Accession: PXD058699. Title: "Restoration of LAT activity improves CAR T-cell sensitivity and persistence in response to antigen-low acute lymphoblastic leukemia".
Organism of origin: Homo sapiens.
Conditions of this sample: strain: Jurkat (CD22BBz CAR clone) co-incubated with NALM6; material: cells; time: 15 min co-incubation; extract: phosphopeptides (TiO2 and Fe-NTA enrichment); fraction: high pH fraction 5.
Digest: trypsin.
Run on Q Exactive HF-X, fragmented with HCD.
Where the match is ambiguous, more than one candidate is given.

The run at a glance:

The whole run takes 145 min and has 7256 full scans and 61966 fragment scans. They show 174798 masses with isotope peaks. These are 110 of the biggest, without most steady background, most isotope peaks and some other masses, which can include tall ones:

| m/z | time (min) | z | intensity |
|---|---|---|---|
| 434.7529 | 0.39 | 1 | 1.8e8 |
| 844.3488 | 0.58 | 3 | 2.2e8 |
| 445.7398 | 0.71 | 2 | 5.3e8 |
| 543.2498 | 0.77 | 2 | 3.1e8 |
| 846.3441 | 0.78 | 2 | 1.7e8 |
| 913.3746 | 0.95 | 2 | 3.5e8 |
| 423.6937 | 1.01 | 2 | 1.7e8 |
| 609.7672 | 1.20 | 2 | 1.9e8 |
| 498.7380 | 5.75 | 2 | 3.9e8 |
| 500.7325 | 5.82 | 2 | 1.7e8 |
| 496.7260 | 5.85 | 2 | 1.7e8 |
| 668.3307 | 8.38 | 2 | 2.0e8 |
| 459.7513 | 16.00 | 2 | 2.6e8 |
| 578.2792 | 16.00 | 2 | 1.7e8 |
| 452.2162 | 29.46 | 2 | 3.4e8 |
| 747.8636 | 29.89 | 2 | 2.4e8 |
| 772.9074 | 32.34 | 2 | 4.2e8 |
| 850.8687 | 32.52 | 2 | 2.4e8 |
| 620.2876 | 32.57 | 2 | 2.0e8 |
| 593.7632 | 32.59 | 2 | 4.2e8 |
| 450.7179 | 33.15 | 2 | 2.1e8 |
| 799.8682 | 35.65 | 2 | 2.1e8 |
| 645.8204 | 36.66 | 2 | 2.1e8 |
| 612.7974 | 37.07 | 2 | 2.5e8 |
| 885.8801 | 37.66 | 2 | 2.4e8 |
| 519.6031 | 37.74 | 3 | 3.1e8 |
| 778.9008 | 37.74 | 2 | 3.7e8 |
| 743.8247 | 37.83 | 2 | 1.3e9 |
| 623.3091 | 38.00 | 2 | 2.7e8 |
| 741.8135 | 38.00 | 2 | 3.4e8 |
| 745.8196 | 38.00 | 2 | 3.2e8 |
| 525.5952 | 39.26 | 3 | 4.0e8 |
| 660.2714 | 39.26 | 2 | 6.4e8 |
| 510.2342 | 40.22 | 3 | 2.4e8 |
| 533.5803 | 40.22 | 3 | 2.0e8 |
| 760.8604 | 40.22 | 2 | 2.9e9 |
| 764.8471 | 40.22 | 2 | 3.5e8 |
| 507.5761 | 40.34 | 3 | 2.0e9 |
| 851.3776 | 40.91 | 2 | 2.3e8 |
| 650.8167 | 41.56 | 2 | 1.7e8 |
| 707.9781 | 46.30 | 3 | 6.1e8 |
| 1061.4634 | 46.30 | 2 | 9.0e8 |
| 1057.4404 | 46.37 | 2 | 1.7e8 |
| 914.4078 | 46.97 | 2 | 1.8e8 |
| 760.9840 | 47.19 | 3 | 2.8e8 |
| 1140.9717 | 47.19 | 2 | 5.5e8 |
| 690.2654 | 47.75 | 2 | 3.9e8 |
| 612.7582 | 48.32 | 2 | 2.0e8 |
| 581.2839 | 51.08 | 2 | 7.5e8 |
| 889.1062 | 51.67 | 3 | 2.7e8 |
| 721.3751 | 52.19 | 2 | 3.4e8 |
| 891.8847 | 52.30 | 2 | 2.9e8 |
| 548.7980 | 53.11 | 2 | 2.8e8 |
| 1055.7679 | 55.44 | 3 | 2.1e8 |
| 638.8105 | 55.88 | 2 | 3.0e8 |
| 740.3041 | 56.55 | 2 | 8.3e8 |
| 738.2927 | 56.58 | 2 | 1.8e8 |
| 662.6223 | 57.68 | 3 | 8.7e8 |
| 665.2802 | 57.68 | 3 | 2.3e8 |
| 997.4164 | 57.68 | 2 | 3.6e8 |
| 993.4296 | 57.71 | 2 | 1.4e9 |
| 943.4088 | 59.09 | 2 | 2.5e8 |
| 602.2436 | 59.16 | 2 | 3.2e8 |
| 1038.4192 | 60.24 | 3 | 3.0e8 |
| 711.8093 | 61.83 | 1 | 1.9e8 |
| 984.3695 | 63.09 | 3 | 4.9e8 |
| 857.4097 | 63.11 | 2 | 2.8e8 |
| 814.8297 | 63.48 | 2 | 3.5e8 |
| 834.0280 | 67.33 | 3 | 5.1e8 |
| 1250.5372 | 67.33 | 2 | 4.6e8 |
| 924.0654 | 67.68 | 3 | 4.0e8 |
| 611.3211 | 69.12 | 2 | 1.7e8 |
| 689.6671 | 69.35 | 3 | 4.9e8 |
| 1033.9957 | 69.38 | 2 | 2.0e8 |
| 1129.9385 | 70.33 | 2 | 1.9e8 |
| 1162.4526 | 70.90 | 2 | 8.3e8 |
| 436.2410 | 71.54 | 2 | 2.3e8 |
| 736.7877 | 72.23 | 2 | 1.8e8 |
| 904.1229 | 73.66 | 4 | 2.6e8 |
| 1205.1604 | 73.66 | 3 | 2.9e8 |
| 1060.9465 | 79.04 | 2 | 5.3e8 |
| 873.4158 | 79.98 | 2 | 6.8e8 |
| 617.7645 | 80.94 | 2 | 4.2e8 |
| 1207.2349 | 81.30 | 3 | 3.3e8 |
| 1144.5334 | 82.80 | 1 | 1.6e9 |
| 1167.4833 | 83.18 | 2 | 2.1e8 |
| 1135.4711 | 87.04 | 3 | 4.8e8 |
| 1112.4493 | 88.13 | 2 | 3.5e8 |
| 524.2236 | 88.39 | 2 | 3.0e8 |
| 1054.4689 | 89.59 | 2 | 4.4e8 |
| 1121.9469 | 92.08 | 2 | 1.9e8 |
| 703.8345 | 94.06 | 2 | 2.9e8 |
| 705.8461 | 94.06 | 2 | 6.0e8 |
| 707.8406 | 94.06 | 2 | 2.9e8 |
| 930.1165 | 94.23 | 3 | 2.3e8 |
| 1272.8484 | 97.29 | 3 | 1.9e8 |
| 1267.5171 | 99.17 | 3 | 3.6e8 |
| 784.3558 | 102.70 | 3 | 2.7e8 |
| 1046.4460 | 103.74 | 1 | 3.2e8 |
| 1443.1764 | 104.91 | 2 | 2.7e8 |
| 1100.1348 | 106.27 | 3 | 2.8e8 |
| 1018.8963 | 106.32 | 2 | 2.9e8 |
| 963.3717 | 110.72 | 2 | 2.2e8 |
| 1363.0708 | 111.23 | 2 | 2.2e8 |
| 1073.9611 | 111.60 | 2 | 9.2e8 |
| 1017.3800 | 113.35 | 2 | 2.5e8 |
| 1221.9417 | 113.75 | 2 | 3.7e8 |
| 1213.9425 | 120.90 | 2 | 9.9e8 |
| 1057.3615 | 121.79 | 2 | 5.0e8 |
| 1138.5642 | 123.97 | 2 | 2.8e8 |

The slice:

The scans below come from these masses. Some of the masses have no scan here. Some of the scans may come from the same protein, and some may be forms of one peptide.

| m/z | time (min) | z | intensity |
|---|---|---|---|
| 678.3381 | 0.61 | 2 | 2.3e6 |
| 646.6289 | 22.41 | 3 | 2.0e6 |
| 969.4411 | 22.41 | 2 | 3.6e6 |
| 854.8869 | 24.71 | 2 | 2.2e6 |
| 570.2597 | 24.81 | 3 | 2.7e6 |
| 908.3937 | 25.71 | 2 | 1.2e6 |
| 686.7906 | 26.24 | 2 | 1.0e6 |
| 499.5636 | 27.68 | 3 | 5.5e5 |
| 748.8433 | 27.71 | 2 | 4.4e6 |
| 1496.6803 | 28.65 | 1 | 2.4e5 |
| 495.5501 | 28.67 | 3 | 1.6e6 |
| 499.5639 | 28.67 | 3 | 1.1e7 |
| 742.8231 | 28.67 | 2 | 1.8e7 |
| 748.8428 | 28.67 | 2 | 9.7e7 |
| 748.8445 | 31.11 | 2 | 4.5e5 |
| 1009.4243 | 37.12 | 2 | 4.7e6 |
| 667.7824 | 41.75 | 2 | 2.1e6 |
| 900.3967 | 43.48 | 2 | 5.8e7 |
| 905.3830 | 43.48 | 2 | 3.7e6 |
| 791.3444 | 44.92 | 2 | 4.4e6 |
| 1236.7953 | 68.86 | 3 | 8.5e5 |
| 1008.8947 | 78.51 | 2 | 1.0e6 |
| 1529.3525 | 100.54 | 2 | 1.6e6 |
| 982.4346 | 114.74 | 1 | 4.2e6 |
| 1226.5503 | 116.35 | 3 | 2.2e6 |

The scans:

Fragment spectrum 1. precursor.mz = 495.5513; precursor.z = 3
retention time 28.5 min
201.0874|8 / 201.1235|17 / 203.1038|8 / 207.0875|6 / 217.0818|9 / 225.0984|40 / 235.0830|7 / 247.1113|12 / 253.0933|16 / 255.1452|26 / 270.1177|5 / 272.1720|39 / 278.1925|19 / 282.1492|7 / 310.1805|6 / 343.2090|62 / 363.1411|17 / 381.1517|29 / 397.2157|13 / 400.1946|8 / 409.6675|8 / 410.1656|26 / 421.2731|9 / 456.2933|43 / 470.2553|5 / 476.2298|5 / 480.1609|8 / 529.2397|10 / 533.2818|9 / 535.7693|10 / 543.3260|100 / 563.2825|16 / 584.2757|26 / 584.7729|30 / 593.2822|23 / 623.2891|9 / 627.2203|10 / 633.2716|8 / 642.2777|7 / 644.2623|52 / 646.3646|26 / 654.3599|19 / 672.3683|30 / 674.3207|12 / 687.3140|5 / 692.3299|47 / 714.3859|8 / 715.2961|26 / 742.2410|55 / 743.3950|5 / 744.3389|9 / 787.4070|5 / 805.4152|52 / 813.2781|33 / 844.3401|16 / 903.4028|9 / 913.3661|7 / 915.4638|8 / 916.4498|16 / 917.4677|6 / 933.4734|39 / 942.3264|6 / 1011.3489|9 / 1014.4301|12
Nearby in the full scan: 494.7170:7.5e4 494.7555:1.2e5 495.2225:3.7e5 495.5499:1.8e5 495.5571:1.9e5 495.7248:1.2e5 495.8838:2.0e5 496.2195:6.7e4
Marked peaks: y5+ 543.3260, y3+ 343.2090, b6+ 742.2410, b6-H3PO4+ 644.2623, y4+ 456.2933, y2+ 272.1720, b7+ 813.2781, y6+ 672.3683, y2-NH3+ 255.1452, b7-H3PO4+ 715.2961, y6-H2O+ 654.3599, internal SL 201.1235, b8-H3PO4+ 844.3401, b5+ 627.2203, b5-H3PO4+ 529.2397, b9-H2O+ 1011.3489, internal SE 217.0818, internal AE 201.0874, b4-H2O+ 480.1609, b4-H3PO4+ 400.1946, b8+ 942.3264
Assignment: RS(ph)SSEDAESLAPR - 50%; RSS(ph)SEDAESLAPR - 30%; RSSS(ph)EDAESLAPR - 15%
Localization is not certain.
Source protein: La-related protein 7 (LARP7, Q4G0J3)

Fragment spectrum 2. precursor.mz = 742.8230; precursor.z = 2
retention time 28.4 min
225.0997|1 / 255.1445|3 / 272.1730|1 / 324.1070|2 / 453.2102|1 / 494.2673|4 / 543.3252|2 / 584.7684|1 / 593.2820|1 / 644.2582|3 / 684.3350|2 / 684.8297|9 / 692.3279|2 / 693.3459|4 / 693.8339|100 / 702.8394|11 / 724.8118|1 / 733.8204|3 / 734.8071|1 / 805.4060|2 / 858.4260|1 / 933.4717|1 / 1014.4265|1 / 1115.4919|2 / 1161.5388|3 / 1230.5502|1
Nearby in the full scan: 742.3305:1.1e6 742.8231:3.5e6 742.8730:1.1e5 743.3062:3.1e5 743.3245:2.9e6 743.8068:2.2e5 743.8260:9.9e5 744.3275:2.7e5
Marked peaks: prec-H3PO4++ 693.8339, prec-H2O++ 733.8204, y11+ 1161.5388, b6-H3PO4+ 644.2582, y2-NH3+ 255.1445, y5+ 543.3252, b2+ 324.1070, b11-H3PO4+ 1115.4919, y2+ 272.1730, y12-H3PO4+ 1230.5502, y8+ 858.4260
Assignment: RS(ph)SSEDAESLAPR - 95%
Source protein: La-related protein 7 (LARP7, Q4G0J3)

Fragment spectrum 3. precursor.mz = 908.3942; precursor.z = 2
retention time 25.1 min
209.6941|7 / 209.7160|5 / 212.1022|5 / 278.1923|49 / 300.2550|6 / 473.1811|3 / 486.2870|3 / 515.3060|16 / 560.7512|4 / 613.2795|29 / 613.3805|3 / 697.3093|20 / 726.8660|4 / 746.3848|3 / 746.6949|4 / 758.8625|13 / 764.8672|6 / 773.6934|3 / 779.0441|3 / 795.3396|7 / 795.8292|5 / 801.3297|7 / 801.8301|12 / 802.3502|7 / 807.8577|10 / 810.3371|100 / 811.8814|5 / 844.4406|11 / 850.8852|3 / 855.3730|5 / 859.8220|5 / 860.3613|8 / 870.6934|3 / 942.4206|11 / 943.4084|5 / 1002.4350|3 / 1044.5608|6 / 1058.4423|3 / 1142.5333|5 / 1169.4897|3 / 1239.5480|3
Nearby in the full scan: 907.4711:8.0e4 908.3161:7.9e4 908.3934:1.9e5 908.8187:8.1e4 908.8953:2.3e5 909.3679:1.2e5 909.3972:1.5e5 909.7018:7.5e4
Marked peaks: y2+ 278.1923, y5+ 613.2795, y5-H3PO4+ 515.3060, y14-H3PO4++ 758.8625, y8+ 942.4206, y8-H3PO4+ 844.4406, y14++ 807.8577, y10-H3PO4+ 1044.5608, b9-H2O+ 943.4084, y10+ 1142.5333, y7+ 855.3730, internal PNNM(ox) 473.1811
Assignment: NSPNNM(ox)SLSNQPGT(ph)PR(+6) - 90%
Source protein: Single-stranded DNA-binding protein 2 (SSBP2, P81877)

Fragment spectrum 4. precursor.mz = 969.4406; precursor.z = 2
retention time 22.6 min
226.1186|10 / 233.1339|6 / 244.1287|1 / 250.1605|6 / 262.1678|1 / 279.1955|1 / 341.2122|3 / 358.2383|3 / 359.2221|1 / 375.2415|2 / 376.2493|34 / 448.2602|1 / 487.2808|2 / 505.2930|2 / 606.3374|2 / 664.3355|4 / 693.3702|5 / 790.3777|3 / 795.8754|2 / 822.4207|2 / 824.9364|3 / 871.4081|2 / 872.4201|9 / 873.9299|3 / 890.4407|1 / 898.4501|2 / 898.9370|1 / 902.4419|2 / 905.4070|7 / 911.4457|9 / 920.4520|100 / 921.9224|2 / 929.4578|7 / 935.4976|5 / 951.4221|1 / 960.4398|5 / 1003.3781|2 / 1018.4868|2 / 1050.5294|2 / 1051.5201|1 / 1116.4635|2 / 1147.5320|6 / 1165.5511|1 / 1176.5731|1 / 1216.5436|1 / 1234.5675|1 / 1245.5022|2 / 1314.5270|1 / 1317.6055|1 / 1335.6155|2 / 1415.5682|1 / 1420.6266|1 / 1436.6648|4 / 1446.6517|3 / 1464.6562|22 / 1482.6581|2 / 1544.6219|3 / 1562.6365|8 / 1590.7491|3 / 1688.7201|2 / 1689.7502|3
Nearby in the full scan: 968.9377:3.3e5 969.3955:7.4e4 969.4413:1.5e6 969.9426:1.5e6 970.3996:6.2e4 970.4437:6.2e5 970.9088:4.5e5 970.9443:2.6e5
Marked peaks: prec-H3PO4++ 920.4520, y3+ 376.2493, b14-H3PO4+ 1464.6562, internal PQ 226.1186, b14+ 1562.6365, b9-H3PO4+ 905.4070, b2-NH3+ 233.1339, b2+ 250.1605, b11-H3PO4+ 1147.5320, prec-H2O++ 960.4398, y6+ 693.3702, y8+ 935.4976, b6+ 664.3355, y15-H3PO4+ 1590.7491, b14-H2O+ 1544.6219, b8-H3PO4+ 790.3777, y3-H2O+ 358.2383, b16-H3PO4+ 1689.7502, y4+ 505.2930, b11+ 1245.5022, y7+ 822.4207, b10+ 1116.4635, b9+ 1003.3781, y9+ 1050.5294, y15+ 1688.7201, y4-H2O+ 487.2808, b13-H3PO4+ 1335.6155, b10-H3PO4+ 1018.4868, y5+ 606.3374, y15-H3PO4++ 795.8754, y2+ 279.1955, y2-NH3+ 262.1678, y11-H3PO4+ 1176.5731, b12-H3PO4+ 1234.5675, y3-NH3+ 359.2221, b12-H2O+ 1314.5270, b13-H2O+ 1415.5682, b4+ 448.2602
Assignment: SR(+6)PTSEGS(ph)DIESTEPQK(+4) - 98%
Source protein: La-related protein 7 (LARP7, Q4G0J3)

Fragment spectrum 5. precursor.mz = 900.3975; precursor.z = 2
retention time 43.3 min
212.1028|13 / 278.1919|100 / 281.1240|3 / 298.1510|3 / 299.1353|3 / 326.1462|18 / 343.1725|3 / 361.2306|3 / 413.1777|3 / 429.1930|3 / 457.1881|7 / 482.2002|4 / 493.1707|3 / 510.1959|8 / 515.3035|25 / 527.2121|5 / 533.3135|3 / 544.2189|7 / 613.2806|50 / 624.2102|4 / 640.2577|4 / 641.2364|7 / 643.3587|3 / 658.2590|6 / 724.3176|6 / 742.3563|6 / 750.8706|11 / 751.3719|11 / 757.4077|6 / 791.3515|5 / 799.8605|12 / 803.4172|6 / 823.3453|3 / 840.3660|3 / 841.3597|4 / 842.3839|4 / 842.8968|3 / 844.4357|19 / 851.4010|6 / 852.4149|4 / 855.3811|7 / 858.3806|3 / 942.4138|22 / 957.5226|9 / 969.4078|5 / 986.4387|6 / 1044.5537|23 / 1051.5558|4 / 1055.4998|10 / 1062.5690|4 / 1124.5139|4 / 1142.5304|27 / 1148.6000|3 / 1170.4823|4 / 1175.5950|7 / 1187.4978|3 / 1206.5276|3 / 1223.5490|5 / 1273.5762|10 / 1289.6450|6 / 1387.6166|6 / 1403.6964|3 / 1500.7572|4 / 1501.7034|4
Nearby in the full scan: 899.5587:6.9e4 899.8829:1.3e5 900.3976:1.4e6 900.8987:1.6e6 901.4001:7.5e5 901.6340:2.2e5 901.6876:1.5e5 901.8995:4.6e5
Relative to scan 3, this peptide measures about 15.99 Da lighter. Shared peaks include that scan's y2+, y5+, y7+, y8+ and y10+. Shifted by that mass, divided by the ion's charge: scan 3's y14++ to 799.8605.
Marked peaks: y2+ 278.1919, y5+ 613.2806, y10+ 1142.5304, y5-H3PO4+ 515.3035, y10-H3PO4+ 1044.5537, y8+ 942.4138, y8-H3PO4+ 844.4357, internal PNN 326.1462, internal PN 212.1028, y14++ 799.8605, y14-H3PO4++ isotope 751.3719, y14-H3PO4++ 750.8706, y11+ 1273.5762, y9+ 1055.4998, y9-H3PO4+ 957.5226, b5-NH3+ 510.1959, b6-NH3+ 641.2364, internal PNNM 457.1881, y7+ 855.3811, y11-H3PO4+ 1175.5950, internal PNNMS 544.2189, prec-H3PO4++ 851.4010, y7-H3PO4+ 757.4077, y12-H3PO4+ 1289.6450, y12+ 1387.6166, y6-NH3+ 724.3176, b6+ 658.2590, y14-NH3++ 791.3515, b8-NH3+ 841.3597, y10-H2O+ 1124.5139, b11-NH3+ 1170.4823, b6-H2O+ 640.2577, y3-H3PO4+ 361.2306, y6-H3PO4+ 643.3587, b8+ 858.3806, b3-H2O+ 281.1240, b4+ 413.1777, b8-H2O+ 840.3660, b3+ 299.1353
Assignment: NSPNNMSLSNQPGT(ph)PR(+6) - 99%
Source protein: Single-stranded DNA-binding protein 2 (SSBP2, P81877)

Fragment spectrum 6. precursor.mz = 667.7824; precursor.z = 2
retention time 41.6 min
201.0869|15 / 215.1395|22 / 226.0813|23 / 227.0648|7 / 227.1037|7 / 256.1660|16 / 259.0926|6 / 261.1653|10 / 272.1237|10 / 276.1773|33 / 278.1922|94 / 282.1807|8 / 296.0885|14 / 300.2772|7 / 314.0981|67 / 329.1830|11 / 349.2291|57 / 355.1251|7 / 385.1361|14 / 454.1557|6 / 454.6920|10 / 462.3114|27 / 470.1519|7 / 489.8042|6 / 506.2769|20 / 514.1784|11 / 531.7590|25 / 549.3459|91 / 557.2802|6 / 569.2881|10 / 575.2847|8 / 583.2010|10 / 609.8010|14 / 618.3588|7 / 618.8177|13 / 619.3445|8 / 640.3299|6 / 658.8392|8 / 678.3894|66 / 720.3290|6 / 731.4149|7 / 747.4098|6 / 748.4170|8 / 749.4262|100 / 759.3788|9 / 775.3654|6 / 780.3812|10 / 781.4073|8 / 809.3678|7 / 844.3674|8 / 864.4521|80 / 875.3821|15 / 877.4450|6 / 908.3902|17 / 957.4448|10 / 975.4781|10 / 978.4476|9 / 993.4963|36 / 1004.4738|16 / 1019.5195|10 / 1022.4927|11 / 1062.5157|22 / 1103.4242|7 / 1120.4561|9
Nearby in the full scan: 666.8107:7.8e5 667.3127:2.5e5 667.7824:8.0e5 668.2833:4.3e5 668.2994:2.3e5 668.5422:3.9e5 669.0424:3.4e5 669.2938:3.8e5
Marked peaks: y7+ 749.4262, y2+ 278.1922, y5+ 549.3459, y8+ 864.4521, y6+ 678.3894, y3+ 349.2291, y9+ 993.4963, y4+ 462.3114, y10-H3PO4++ 531.7590, y10-H3PO4+ 1062.5157, internal AE 201.0869, y2-NH3+ 261.1653, y9-H2O+ 975.4781, internal LAP 282.1807, y7-H2O+ 731.4149
Assignment: SSS(ph)EDAESLAPR(+6) - 90%
Source protein: La-related protein 7 (LARP7, Q4G0J3)

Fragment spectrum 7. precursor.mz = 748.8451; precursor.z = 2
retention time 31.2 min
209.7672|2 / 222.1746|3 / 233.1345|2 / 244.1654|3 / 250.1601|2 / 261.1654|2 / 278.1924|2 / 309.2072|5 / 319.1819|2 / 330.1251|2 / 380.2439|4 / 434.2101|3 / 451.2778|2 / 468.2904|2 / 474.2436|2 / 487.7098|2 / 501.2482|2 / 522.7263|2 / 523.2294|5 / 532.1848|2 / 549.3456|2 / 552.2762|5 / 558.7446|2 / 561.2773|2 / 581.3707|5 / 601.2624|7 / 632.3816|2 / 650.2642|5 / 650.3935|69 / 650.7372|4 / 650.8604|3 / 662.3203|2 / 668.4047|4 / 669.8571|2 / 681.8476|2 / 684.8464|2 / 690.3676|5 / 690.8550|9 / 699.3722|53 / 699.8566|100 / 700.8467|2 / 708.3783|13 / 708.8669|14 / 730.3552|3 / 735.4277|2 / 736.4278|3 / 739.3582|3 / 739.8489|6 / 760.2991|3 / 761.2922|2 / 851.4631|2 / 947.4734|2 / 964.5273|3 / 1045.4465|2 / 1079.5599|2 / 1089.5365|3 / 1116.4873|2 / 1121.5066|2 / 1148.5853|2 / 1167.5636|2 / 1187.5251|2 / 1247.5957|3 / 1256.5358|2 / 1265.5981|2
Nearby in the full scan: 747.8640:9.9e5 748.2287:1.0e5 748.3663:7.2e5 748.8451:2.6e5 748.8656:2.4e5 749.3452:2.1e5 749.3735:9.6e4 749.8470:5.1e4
Marked peaks: -
Assignment: unassigned

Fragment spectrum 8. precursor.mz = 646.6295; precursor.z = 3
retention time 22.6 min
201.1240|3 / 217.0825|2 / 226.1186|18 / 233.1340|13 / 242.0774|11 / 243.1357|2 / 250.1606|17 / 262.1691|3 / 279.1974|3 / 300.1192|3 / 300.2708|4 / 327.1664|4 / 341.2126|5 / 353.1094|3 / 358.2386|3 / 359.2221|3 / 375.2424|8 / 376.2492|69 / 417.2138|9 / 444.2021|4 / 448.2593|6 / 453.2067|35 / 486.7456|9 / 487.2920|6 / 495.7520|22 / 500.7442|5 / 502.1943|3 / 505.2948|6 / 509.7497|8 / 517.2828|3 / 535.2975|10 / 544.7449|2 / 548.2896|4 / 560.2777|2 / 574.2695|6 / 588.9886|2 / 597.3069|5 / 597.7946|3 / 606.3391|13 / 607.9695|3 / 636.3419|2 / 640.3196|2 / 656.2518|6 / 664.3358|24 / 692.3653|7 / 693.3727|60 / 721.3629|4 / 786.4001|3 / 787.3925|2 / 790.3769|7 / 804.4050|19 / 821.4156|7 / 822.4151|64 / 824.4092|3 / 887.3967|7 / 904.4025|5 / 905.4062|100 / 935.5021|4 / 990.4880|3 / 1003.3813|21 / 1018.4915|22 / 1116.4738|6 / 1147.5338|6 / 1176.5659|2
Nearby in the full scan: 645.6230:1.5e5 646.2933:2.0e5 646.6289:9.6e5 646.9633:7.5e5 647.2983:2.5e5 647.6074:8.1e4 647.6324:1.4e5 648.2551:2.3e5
Same neutral mass as scan 4, at another charge and at about the same time. Recurring here: scan 4's b10+, y2+, y3+, y4+, y5+, y6+, y7+ and y8+.
Marked peaks: b9-H3PO4+ 905.4062, y3+ 376.2492, y7+ 822.4151, y6+ 693.3727, b9-H3PO4++ 453.2067, b6+ 664.3358, b10-H3PO4+ 1018.4915, b9+ 1003.3813, y7-H2O+ 804.4050, internal PQ 226.1186, b2+ 250.1606, b2-NH3+ 233.1340, y5+ 606.3391, b5+ 535.2975, b10-H3PO4++ 509.7497, b8-H3PO4+ 790.3769, y4+ 505.2948, b11-H3PO4+ 1147.5338, b4+ 448.2593, b11-H3PO4++ 574.2695, b10+ 1116.4738, y8+ 935.5021, b7+ 721.3629, b5-H2O+ 517.2828, y2-NH3+ 262.1691, y3-NH3+ 359.2221, y3-H2O+ 358.2386, y2+ 279.1974, b9++ 502.1943, a6+ 636.3419, internal IE 243.1357, internal SE 217.0825, y10-H3PO4++ 560.2777, y11-H3PO4+ 1176.5659
Assignment: SR(+6)PTSEGS(ph)DIESTEPQK(+4) - 99%
Source protein: La-related protein 7 (LARP7, Q4G0J3)

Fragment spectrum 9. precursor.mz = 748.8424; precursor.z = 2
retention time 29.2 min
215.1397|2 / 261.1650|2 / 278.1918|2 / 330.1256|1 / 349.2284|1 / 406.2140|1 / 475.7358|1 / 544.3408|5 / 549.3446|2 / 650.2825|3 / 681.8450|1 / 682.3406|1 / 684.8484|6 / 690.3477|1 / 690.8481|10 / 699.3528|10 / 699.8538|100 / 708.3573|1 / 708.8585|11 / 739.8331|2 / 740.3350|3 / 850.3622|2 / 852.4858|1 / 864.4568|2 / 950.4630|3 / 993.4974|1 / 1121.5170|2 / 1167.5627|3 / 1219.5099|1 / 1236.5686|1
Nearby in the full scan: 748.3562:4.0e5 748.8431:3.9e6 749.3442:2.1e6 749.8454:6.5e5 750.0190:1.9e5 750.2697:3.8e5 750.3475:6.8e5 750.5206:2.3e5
Against scan 6, the neutral mass is about 162.12 Da heavier. Shared peaks include scan 6's y2+, y3+, y5+, y8+ and y9+.
Marked peaks: prec-H3PO4++ 699.8538, b6-H3PO4+ 650.2825, prec-NH3++ 740.3350, y11+ 1167.5627, y5+ 549.3446, y2-NH3+ 261.1650, prec-H2O++ 739.8331, y2+ 278.1918, b11-H3PO4+ 1121.5170, b8-H3PO4+ 850.3622, y8+ 864.4568, b11+ 1219.5099, y9+ 993.4974, y12-H3PO4+ 1236.5686, b2+ 330.1256, y3+ 349.2284, b4-H3PO4+ 406.2140
Assignment: R(+6)S(ph)SSEDAESLAPR(+6) - 90%
Source protein: La-related protein 7 (LARP7, Q4G0J3)

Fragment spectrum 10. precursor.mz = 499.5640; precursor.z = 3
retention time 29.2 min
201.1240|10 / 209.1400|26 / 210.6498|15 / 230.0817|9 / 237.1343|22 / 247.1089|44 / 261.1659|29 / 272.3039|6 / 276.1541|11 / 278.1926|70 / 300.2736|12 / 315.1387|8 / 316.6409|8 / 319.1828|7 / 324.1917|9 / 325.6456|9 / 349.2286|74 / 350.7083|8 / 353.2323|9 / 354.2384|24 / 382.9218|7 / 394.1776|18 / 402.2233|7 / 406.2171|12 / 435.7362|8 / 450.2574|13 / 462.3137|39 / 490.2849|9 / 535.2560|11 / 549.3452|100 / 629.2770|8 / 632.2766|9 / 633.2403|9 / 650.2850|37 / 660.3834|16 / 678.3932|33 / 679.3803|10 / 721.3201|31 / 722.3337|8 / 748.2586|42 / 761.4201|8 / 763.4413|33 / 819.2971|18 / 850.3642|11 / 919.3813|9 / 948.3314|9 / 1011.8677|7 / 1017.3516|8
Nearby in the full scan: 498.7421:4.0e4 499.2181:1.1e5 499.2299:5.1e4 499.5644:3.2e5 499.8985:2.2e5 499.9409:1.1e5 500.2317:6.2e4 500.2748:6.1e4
Marked peaks: y5+ 549.3452, y3+ 349.2286, y2+ 278.1926, b6+ 748.2586, y4+ 462.3137, b6-H3PO4+ 650.2850, y6+ 678.3932, b7-H3PO4+ 721.3201, y2-NH3+ 261.1659, b7+ 819.2971, y6-H2O+ 660.3834, b4-H3PO4+ 406.2171, b5-H3PO4+ 535.2560, b8-H3PO4+ 850.3642, internal SL 201.1240, b5+ 633.2403, b8+ 948.3314, b6-H3PO4++ 325.6456, b9-H2O+ 1017.3516, b3-H3PO4+ 319.1828
Assignment: R(+6)SS(ph)SEDAESLAPR(+6) - 40%; R(+6)S(ph)SSEDAESLAPR(+6) - 35%; R(+6)SSS(ph)EDAESLAPR(+6) - 20%
Localization is not certain.
Source protein: La-related protein 7 (LARP7, Q4G0J3)

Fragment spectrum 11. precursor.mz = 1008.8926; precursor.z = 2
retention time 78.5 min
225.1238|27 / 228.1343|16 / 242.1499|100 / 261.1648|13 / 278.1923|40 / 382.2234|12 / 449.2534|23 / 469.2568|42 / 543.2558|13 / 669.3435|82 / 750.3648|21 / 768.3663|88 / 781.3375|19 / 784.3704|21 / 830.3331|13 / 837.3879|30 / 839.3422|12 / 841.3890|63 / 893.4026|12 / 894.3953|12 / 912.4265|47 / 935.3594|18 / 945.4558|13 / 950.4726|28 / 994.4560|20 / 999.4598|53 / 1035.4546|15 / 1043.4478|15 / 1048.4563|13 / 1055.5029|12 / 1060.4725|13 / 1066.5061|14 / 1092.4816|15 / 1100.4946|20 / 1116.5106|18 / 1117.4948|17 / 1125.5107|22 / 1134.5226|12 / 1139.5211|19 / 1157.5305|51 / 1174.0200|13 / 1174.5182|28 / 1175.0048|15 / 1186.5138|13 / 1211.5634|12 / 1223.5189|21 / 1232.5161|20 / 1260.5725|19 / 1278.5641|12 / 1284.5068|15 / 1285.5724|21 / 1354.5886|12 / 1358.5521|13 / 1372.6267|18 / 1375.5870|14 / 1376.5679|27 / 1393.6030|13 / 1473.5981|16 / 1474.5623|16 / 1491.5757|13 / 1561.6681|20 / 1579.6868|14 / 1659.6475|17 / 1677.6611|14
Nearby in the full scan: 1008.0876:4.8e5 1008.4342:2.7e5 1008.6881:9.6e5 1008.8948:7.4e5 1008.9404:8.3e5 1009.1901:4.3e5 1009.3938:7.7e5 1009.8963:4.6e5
Marked peaks: b2+ 242.1499, y8+ 768.3663, y5+ 469.2568, y9-H3PO4+ 837.3879, y10-H3PO4+ 950.4726, b2-NH3+ 225.1238, y9+ 935.3594, y16-H3PO4+ 1677.6611, b4+ 543.2558, y10+ 1048.4563, y15-H3PO4+ 1491.5757, y4+ 382.2234
Assignment: LQWDGSS(ph)DLS(ph)PSDSGSSK(+4) - 55%; LQWDGS(ph)SDLS(ph)PSDSGSSK(+4) - 45%
Localization is not certain.
Source protein: Ataxin-7-like protein 3 (ATXN7L3, Q14CW9)

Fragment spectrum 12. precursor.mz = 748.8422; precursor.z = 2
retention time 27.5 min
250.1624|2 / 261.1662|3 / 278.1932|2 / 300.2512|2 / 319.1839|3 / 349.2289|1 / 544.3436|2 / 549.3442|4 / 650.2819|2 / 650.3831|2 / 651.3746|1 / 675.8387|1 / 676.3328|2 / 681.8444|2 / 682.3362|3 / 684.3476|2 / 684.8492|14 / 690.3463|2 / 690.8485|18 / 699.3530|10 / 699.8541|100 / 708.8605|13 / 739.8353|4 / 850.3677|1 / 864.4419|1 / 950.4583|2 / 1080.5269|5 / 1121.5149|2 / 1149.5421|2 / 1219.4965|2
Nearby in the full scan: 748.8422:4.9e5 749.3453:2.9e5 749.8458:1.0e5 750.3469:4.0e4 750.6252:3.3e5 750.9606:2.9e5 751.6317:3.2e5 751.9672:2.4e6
The same precursor as scan 9, but 2 min earlier. A modification may sit on another residue here, which would move the fragments between the two sites. Shared peaks include scan 9's b11+, y2+, y3+, y5+ and y8+.
Marked peaks: prec-H3PO4++ 699.8541, y10+ 1080.5269, prec-H2O++ 739.8353, y5+ 549.3442, b3-H3PO4+ 319.1839, y2-NH3+ 261.1662, b6-H3PO4+ 650.2819, y11-H3PO4+ 1149.5421, y2+ 278.1932, b2+ 250.1624, b11+ 1219.4965, b11-H3PO4+ 1121.5149, y8+ 864.4419, b8-H3PO4+ 850.3677, y3+ 349.2289
Assignment: R(+6)SS(ph)SEDAESLAPR(+6) - 90%; R(+6)S(ph)SSEDAESLAPR(+6) - 5%
Localization is not certain.
Source protein: La-related protein 7 (LARP7, Q4G0J3)

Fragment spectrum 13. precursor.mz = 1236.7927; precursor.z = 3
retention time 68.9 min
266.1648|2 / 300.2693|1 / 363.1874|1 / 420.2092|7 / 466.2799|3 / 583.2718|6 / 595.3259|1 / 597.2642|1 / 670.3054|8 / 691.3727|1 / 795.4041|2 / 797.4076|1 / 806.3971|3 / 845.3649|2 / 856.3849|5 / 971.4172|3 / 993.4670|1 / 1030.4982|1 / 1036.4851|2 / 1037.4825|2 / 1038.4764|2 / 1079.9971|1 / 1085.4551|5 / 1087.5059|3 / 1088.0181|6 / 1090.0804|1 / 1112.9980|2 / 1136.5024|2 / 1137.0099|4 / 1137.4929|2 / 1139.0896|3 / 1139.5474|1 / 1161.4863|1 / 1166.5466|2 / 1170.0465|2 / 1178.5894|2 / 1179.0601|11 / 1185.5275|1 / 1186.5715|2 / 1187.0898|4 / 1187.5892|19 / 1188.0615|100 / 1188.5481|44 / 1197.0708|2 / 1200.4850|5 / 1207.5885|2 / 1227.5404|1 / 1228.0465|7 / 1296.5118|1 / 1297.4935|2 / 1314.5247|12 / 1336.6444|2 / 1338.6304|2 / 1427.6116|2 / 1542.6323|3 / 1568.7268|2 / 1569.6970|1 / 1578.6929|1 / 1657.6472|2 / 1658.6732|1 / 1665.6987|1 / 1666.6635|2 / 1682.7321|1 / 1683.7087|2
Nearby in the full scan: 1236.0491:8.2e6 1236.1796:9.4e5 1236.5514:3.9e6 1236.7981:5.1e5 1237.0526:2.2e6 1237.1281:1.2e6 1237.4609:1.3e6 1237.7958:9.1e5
Marked peaks: y11+ 1314.5247, y6+ 670.3054, y4+ 420.2092, y5+ 583.2718, y9+ 1085.4551, y7+ 856.3849, y10+ 1200.4850, y13+ 1542.6323, y8+ 971.4172, y11-NH3+ 1297.4935, y12+ 1427.6116, y11-H2O+ 1296.5118, y3+ 363.1874, b11-H3PO4+ 1185.5275, b6-NH3+ 597.2642
Assignment: IANSNNMNKS(ph)ES(ph)DQEDNDDINDNDWSYGSEK - 70%; IANS(ph)NNMNKSES(ph)DQEDNDDINDNDWSYGSEK - 15%; anything else - 15%
Localization is not certain.
Source protein: Ataxin-7-like protein 3 (ATXN7L3, Q14CW9)

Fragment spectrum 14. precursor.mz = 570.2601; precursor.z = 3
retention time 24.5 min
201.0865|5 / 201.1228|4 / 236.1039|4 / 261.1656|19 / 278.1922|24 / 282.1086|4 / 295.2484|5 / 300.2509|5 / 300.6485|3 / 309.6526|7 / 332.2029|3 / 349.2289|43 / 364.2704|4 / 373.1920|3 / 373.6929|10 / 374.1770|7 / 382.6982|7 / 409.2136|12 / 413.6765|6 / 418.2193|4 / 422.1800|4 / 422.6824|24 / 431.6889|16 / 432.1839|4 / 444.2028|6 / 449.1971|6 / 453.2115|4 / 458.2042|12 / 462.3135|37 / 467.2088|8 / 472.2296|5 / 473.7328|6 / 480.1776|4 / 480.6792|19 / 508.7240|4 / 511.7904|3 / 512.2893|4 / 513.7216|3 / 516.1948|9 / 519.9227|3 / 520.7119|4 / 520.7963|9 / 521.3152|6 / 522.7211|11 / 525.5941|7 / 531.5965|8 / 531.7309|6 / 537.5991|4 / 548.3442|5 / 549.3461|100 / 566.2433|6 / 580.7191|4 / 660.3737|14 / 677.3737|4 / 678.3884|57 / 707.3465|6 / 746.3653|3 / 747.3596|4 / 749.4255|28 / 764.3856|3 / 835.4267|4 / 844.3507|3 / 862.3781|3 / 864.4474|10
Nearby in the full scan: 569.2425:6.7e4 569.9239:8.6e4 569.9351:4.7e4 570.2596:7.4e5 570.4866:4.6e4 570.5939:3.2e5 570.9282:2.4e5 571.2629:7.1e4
Marked peaks: y5+ 549.3461, y6+ 678.3884, y3+ 349.2289, y4+ 462.3135, y7+ 749.4255, y2+ 278.1922, b7++ 480.6792, y2-NH3+ 261.1656, b7-H3PO4++ 431.6889, y6-H2O+ 660.3737, y8+ 864.4474, b8++ 516.1948, b8-H3PO4++ 467.2088, b6-H3PO4++ 374.1770, b5-H3PO4++ 309.6526, b9-H3PO4++ 531.7309, internal AE 201.0865, b2+ 295.2484, b3-H3PO4+ 364.2704, b9++ 580.7191, prec-H3PO4+++ 537.5991, internal SL 201.1228, y3-NH3+ 332.2029, b7-H3PO4+ 862.3781
Assignment: K(+4)R(+6)S(ph)SS(ph)EDAESLAPR(+6) - 45%; K(+4)R(+6)S(ph)S(ph)SEDAESLAPR(+6) - 35%; K(+4)R(+6)SS(ph)S(ph)EDAESLAPR(+6) - 20%
Localization is not certain.
Source protein: La-related protein 7 (LARP7, Q4G0J3)

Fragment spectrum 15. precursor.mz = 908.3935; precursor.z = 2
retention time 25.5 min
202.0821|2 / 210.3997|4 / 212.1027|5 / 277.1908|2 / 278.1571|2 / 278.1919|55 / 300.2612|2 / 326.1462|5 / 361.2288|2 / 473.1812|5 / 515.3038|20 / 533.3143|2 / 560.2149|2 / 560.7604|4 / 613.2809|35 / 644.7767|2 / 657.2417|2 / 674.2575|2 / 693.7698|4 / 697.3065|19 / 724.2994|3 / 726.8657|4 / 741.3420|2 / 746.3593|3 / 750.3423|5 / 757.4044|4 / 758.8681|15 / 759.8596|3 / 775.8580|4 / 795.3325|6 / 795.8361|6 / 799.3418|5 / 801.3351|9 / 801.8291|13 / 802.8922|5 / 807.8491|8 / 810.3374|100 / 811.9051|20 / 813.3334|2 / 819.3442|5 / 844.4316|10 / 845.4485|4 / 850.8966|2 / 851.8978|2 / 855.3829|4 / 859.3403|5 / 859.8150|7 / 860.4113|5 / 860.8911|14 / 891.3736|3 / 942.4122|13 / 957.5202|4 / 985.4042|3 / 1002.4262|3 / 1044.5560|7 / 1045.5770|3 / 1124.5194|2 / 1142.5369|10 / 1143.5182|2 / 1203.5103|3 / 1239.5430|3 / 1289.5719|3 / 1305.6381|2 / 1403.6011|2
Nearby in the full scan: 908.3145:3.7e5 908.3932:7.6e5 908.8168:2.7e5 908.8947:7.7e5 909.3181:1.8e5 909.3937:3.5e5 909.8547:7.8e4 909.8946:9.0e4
Same precursor as scan 3 and at about the same time. Recurring here: scan 3's y2+, y5+, y7+, y8+, y10+ and y14++.
Marked peaks: y2+ 278.1919, y5+ 613.2809, y5-H3PO4+ 515.3038, y14-H3PO4++ 758.8681, y8+ 942.4122, y10+ 1142.5369, y8-H3PO4+ 844.4316, y14++ 807.8491, y10-H3PO4+ 1044.5560, internal PN 212.1027, internal PNN 326.1462, y14-NH3++ 799.3418, internal PNNM(ox) 473.1812, y7+ 855.3829, y9-H3PO4+ 957.5202, y14-CH4SO++ 775.8580, y7-H3PO4+ 757.4044, b11+ 1203.5103, y11+ 1289.5719, y10-H2O+ 1124.5194, b6-NH3+ 657.2417, y12+ 1403.6011, b2+ 202.0821, y6+ 741.3420, y3-H3PO4+ 361.2288, b6+ 674.2575, internal PNNM(ox)S 560.2149, y12-H3PO4+ 1305.6381
Assignment: NSPNNM(ox)SLSNQPGT(ph)PR(+6) - 99%
Source protein: Single-stranded DNA-binding protein 2 (SSBP2, P81877)

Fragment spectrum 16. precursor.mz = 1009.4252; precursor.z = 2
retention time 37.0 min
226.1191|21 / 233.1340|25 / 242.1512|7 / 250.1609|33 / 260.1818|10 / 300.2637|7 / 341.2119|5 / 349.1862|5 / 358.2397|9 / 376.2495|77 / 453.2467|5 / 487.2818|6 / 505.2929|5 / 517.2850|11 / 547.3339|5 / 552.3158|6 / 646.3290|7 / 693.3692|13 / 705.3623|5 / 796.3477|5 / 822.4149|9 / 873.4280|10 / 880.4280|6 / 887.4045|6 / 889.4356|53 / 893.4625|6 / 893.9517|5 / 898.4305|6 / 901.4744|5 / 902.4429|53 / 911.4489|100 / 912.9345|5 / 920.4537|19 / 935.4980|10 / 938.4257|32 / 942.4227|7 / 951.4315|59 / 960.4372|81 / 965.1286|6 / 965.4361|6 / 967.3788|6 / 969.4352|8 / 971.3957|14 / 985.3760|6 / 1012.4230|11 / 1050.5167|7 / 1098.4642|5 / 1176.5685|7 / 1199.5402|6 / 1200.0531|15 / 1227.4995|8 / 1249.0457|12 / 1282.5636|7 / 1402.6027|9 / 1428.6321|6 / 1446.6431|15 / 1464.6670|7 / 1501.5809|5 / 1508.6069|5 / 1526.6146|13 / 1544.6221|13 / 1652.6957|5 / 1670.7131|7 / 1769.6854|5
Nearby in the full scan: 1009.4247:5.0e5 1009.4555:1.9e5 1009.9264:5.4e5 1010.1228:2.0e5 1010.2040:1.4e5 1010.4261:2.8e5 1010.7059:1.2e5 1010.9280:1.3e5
Compared with scan 8, this peptide measures about 79.97 Da heavier. Recurring here: that scan's b2+, y3+, y4+, y6+, y7+ and y8+.
Marked peaks: prec-H3PO4++ 960.4372, y3+ 376.2495, b2+ 250.1609, b2-NH3+ 233.1340, y6+ 693.3692, b14-H3PO4+ 1544.6221, b5-H3PO4+ 517.2850, y8+ 935.4980, y3-H2O+ 358.2397, y7+ 822.4149, b11-H3PO4+ 1227.4995, y11-H3PO4+ 1176.5685, y15-H3PO4+ 1670.7131, b6-H3PO4+ 646.3290, y9+ 1050.5167, b9-H3PO4+ 985.3760, y4-H2O+ 487.2818, b10-H3PO4+ 1098.4642, y4+ 505.2929
Assignment: SR(+6)PTS(ph)EGS(ph)DIESTEPQK(+4) - 75%; SR(+6)PT(ph)SEGS(ph)DIESTEPQK(+4) - 25%
Localization is not certain.
Source protein: La-related protein 7 (LARP7, Q4G0J3)

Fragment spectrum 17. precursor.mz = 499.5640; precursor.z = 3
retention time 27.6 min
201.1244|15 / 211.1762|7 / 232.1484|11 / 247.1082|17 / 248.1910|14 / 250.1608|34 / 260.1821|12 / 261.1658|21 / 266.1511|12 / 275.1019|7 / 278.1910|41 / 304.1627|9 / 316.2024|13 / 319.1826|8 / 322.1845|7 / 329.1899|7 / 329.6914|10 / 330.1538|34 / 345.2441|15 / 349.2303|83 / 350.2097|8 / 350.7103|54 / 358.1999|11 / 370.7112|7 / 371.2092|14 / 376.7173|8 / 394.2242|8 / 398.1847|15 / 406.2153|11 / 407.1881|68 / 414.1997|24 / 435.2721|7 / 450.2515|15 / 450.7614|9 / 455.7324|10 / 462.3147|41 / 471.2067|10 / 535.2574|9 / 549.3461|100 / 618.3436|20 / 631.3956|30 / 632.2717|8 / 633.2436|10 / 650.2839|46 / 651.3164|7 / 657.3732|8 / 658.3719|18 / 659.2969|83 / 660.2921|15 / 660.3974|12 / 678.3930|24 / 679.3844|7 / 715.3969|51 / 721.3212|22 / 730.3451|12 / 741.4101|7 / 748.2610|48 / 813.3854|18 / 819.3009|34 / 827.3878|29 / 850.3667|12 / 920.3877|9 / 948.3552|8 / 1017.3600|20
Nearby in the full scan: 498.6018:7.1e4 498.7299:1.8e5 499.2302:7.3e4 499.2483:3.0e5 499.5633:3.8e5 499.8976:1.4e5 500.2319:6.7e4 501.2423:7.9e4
The same neutral mass as scan 9, in a different charge state, but 2 min earlier. A modification may sit on another residue here, which would move the fragments between the two sites. Recurring here: scan 9's y2+, y3+ and y5+.
Marked peaks: y5+ 549.3461, y3+ 349.2303, b6+ 748.2610, b6-H3PO4+ 650.2839, y4+ 462.3147, y2+ 278.1910, b2+ 250.1608, b7+ 819.3009, y6+ 678.3930, b7-H3PO4+ 721.3212, y2-NH3+ 261.1658, b9-H2O+ 1017.3600, internal SL 201.1244, b8-H3PO4+ 850.3667, y2-H2O+ 260.1821, b4-H3PO4+ 406.2153, b2-H2O+ 232.1484, b5+ 633.2436, b5-H3PO4+ 535.2574, b8+ 948.3552, b3-H3PO4+ 319.1826
Assignment: R(+6)SS(ph)SEDAESLAPR(+6) - 55%; R(+6)SSS(ph)EDAESLAPR(+6) - 30%; R(+6)S(ph)SSEDAESLAPR(+6) - 15%
Localization is not certain.
Source protein: La-related protein 7 (LARP7, Q4G0J3)

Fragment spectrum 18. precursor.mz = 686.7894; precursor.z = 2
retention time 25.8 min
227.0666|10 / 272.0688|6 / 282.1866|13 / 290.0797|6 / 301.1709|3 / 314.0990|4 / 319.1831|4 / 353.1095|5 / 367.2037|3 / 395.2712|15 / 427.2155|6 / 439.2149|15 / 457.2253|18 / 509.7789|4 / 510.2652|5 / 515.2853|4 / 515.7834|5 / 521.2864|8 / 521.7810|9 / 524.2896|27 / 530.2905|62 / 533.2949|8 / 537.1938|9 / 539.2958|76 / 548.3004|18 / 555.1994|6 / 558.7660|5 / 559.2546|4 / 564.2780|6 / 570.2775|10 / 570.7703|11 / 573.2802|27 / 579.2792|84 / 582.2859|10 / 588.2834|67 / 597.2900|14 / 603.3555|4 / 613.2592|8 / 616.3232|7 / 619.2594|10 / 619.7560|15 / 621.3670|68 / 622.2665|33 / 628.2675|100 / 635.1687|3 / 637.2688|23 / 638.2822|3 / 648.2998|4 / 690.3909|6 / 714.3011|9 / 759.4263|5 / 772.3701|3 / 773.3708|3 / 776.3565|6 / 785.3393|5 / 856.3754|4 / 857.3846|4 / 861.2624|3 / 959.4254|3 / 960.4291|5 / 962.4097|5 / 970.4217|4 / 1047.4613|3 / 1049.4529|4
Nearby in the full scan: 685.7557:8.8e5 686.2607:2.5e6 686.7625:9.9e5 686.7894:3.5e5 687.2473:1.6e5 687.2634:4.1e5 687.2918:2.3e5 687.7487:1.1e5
Marked peaks: y11++ 622.2665, y11-H3PO4++ 573.2802, y6+ 714.3011, y11-H2O++ 613.2592, y6-H3PO4+ 616.3232, b2+ 290.0797, b2-H2O+ 272.0688, y7+ 785.3393, y9+ 970.4217, y8+ isotope 857.3846, y8+ 856.3754
Assignment: EC(cam)INAAPDS(ph)PSK(+4) - 30%; EC(cam)INAAPDSPS(ph)K(+4) - 10%; anything else - 60%
Localization is not certain.
Source protein: BRCA1-associated protein (BRAP, Q7Z569), if the peptide is right

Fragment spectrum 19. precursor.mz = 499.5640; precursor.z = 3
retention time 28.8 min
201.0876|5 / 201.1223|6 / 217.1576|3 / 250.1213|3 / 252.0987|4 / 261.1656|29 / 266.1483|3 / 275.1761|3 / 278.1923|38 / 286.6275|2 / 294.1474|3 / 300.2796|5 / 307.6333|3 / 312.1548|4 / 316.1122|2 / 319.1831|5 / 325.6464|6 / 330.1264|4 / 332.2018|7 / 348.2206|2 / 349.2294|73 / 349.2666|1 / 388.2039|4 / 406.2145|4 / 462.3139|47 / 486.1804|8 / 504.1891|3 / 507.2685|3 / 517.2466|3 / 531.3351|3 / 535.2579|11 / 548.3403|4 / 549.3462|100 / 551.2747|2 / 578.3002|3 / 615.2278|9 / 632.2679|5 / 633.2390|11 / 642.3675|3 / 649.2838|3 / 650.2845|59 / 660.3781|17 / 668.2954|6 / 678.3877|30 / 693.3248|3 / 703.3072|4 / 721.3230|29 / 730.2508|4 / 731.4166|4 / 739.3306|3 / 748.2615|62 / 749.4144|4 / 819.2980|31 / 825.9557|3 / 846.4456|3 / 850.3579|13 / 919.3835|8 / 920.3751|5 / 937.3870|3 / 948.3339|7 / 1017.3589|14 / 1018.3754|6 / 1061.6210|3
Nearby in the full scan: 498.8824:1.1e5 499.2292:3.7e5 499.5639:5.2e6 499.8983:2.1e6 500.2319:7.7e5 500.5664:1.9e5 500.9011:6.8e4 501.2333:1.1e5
The same neutral mass as scan 9, at another charge and at about the same time. The peaks in common include scan 9's b2+, y2+, y3+ and y5+.
Marked peaks: y5+ 549.3462, y3+ 349.2294, b6+ 748.2615, b6-H3PO4+ 650.2845, y4+ 462.3139, y2+ 278.1923, b7+ 819.2980, y6+ 678.3877, y2-NH3+ 261.1656, b7-H3PO4+ 721.3230, y6-H2O+ 660.3781, b9-H2O+ 1017.3589, b8-H3PO4+ 850.3579, b5-H3PO4+ 535.2579, b5+ 633.2390, b5-H2O+ 615.2278, b4-H2O+ 486.1804, b8+ 948.3339, y3-NH3+ 332.2018, b6-H3PO4++ 325.6464, internal SL 201.1223, internal AE 201.0876, b3-H3PO4+ 319.1831, b6-H2O+ 730.2508, b2+ 330.1264, b4-H3PO4+ 406.2145, y7-H2O+ 731.4166, y5++ 275.1761, b4+ 504.1891, b9-H3PO4+ 937.3870, y8-H2O+ 846.4456, y5-H2O+ 531.3351, internal EDA 316.1122
Assignment: R(+6)S(ph)SSEDAESLAPR(+6) - 85%; R(+6)SS(ph)SEDAESLAPR(+6) - 10%
Localization is not certain.
Source protein: La-related protein 7 (LARP7, Q4G0J3)

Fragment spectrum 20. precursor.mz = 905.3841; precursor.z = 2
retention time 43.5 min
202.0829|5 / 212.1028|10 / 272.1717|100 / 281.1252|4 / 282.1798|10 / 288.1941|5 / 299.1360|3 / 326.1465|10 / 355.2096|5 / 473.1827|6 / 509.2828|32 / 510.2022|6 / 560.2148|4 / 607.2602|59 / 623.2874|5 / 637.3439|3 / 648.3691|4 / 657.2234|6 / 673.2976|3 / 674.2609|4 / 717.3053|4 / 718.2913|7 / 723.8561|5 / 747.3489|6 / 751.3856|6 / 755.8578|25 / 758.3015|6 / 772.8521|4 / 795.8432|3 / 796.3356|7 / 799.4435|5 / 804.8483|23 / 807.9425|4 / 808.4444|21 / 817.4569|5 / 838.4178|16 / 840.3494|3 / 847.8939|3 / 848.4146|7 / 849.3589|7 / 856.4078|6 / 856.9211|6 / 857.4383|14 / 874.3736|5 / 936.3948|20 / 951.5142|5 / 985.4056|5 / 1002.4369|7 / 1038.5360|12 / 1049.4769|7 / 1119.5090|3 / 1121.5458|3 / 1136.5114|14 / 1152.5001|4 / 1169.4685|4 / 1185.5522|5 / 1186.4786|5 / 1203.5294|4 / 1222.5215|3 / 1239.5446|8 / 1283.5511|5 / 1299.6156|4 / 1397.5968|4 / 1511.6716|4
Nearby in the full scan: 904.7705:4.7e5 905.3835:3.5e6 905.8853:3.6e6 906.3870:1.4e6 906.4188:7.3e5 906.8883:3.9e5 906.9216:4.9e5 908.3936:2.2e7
Against scan 15, this peptide measures about 6.02 Da lighter. Shared peaks include scan 15's b2+ and b6+. Shifted by that mass: that scan's y2+ to 272.1717, y5+ to 607.2602, y7+ to 849.3589, y8+ to 936.3948, y10+ to 1136.5114.
Marked peaks: y2+ 272.1717, y5+ 607.2602, y5-H3PO4+ 509.2828, y14-H3PO4++ 755.8578, y14++ 804.8483, y8+ 936.3948, y8-H3PO4+ 838.4178, y10+ 1136.5114, y10-H3PO4+ 1038.5360, internal PN 212.1028, internal PNN 326.1465, y14-NH3++ 796.3356, y9+ 1049.4769, y7+ 849.3589, y6-NH3+ 718.2913, y4+ 510.2022, y7-H3PO4+ 751.3856, b6-NH3+ 657.2234, internal PNNM(ox) 473.1827, y9-H3PO4+ 951.5142, y3-H3PO4+ 355.2096, y11+ 1283.5511, b11-NH3+ 1186.4786, b2+ 202.0829, b8+ 874.3736, y12+ 1397.5968, y14-CH4SO++ 772.8521, y6-H2O+ 717.3053, y12-H3PO4+ 1299.6156, b6+ 674.2609, internal PNNM(ox)S 560.2148, b3-H2O+ 281.1252, b3+ 299.1360, y6-H3PO4+ 637.3439, y14-H2O++ 795.8432, internal PNNM(ox)SL 673.2976
Assignment: NSPNNM(ox)SLSNQPGT(ph)PR - 99%
Source protein: Single-stranded DNA-binding protein 2 (SSBP2, P81877)

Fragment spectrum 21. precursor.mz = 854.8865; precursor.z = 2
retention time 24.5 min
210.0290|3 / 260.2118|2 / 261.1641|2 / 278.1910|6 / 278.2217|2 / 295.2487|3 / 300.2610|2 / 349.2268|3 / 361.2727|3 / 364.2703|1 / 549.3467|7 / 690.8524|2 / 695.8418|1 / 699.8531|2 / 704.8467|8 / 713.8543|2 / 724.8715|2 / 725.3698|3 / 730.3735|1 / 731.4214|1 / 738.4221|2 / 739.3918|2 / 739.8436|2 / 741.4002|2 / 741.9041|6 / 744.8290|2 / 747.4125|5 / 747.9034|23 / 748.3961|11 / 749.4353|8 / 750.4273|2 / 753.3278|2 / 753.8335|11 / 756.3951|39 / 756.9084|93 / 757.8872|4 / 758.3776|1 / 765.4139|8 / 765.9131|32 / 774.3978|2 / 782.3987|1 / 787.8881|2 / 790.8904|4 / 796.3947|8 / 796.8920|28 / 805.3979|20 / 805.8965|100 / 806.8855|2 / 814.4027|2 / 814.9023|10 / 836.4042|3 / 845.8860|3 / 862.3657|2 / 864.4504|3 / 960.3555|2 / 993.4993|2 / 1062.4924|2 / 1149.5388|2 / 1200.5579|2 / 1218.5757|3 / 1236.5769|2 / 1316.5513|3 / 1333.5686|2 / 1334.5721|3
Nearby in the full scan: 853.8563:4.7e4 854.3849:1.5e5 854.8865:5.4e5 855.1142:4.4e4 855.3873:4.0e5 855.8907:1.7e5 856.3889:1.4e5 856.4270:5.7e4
Marked peaks: prec-H3PO4++ 805.8965, y7+ 749.4353, y5+ 549.3467, y2+ 278.1910, prec-H2O++ 845.8860, y8+ 864.4504, b2+ 295.2487, y3+ 349.2268, y12-H3PO4+ 1316.5513, y13-H3PO4++ 739.8436, b7+ 960.3555, y11-H3PO4+ 1149.5388, b2-NH3+ 278.2217, y9+ 993.4993, y2-NH3+ 261.1641, b7-H3PO4+ 862.3657, b3-H3PO4+ 364.2703, y7-H2O+ 731.4214
Assignment: K(+4)R(+6)S(ph)SS(ph)EDAESLAPR(+6) - 45%; K(+4)R(+6)S(ph)S(ph)SEDAESLAPR(+6) - 45%; K(+4)R(+6)SS(ph)S(ph)EDAESLAPR(+6) - 5%
Localization is not certain.
Source protein: La-related protein 7 (LARP7, Q4G0J3)

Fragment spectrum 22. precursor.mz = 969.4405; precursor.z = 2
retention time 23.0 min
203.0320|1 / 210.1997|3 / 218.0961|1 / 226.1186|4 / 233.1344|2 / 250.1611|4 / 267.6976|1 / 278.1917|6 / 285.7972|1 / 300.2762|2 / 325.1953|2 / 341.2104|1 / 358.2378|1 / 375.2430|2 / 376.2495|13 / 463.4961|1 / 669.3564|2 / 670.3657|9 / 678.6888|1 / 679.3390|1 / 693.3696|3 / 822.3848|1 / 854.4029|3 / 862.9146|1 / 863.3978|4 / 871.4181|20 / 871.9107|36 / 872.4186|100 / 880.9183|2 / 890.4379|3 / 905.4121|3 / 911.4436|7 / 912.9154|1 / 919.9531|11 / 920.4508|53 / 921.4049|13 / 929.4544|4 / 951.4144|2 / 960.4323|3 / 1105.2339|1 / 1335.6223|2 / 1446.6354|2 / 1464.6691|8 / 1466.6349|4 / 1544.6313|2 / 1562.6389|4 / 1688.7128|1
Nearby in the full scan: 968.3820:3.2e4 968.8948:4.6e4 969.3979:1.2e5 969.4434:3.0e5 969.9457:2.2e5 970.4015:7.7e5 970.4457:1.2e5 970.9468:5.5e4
Marked peaks: prec-H3PO4++ 920.4508, y3+ 376.2495, b14-H3PO4+ 1464.6691, b14+ 1562.6389, b2+ 250.1611, prec-H2O++ 960.4323, b9-H3PO4+ 905.4121, y6+ 693.3696, b14-H2O+ 1544.6313, b2-NH3+ 233.1344, b13-H3PO4+ 1335.6223, y15+ 1688.7128, y3-H2O+ 358.2378
Assignment: SR(+6)PTSEGS(ph)DIESTEPQK(+4) - 50%; SR(+6)PTS(ph)EGSDIESTEPQK(+4) - 20%; SR(+6)PT(ph)SEGSDIESTEPQK(+4) - 10%; anything else - 20%
Localization is not certain.
Source protein: La-related protein 7 (LARP7, Q4G0J3)

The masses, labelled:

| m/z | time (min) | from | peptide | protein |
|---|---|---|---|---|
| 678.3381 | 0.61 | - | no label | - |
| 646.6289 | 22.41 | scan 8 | SR(+6)PTSEGS(ph)DIESTEPQK(+4) | LARP7 |
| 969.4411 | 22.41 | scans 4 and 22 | SR(+6)PTSEGS(ph)DIESTEPQK(+4) | LARP7 |
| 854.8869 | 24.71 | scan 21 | K(+4)R(+6)S(ph)SS(ph)EDAESLAPR(+6) (site uncertain) | LARP7 |
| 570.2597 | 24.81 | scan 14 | K(+4)R(+6)S(ph)SS(ph)EDAESLAPR(+6) (site uncertain) | LARP7 |
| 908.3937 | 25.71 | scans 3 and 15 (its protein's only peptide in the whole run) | NSPNNM(ox)SLSNQPGT(ph)PR(+6) | SSBP2 (rests on one peptide) |
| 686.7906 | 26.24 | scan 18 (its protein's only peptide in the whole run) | EC(cam)INAAPDS(ph)PSK(+4) (only a guess) | BRAP, if the peptide is right (rests on one peptide) |
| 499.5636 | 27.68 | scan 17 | R(+6)SS(ph)SEDAESLAPR(+6) (site uncertain) | LARP7 |
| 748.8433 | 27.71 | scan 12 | R(+6)SS(ph)SEDAESLAPR(+6) (site uncertain) | LARP7 |
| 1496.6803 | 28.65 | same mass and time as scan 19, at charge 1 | R(+6)S(ph)SSEDAESLAPR(+6) (site uncertain) | LARP7 |
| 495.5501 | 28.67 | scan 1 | RS(ph)SSEDAESLAPR (site uncertain) | LARP7 |
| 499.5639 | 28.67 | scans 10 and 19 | R(+6)S(ph)SSEDAESLAPR(+6) (site uncertain) | LARP7 |
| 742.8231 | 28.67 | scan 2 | RS(ph)SSEDAESLAPR | LARP7 |
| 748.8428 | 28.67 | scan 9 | R(+6)S(ph)SSEDAESLAPR(+6) | LARP7 |
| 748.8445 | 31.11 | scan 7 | no label | - |
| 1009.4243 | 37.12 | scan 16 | SR(+6)PTS(ph)EGS(ph)DIESTEPQK(+4) (site uncertain) | LARP7 |
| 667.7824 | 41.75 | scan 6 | SSS(ph)EDAESLAPR(+6) | LARP7 |
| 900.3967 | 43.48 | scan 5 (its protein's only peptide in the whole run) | NSPNNMSLSNQPGT(ph)PR(+6) | SSBP2 (rests on one peptide) |
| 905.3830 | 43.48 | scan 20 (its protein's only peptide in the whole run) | NSPNNM(ox)SLSNQPGT(ph)PR | SSBP2 (rests on one peptide) |
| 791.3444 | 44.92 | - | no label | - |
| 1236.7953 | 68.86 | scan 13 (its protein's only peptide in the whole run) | IANSNNMNKS(ph)ES(ph)DQEDNDDINDNDWSYGSEK (site uncertain) | ATXN7L3 (rests on one peptide) |
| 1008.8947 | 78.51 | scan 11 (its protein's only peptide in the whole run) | LQWDGSS(ph)DLS(ph)PSDSGSSK(+4) (site uncertain) | ATXN7L3 (rests on one peptide) |
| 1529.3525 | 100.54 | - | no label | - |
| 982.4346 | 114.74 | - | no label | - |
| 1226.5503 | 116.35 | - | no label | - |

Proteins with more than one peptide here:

- Scans 1, 2, 4, 6, 8, 9, 10, 12, 14, 16, 17, 19, 21 and 22: 4 peptides of La-related protein 7 (LARP7, Q4G0J3). These scans cover residues 254-270 and 296-309 of its 582 residues.
- Scans 11 and 13: 2 peptides of Ataxin-7-like protein 3 (ATXN7L3, Q14CW9). These scans cover residues 120-150 and 272-289 of its 347 residues.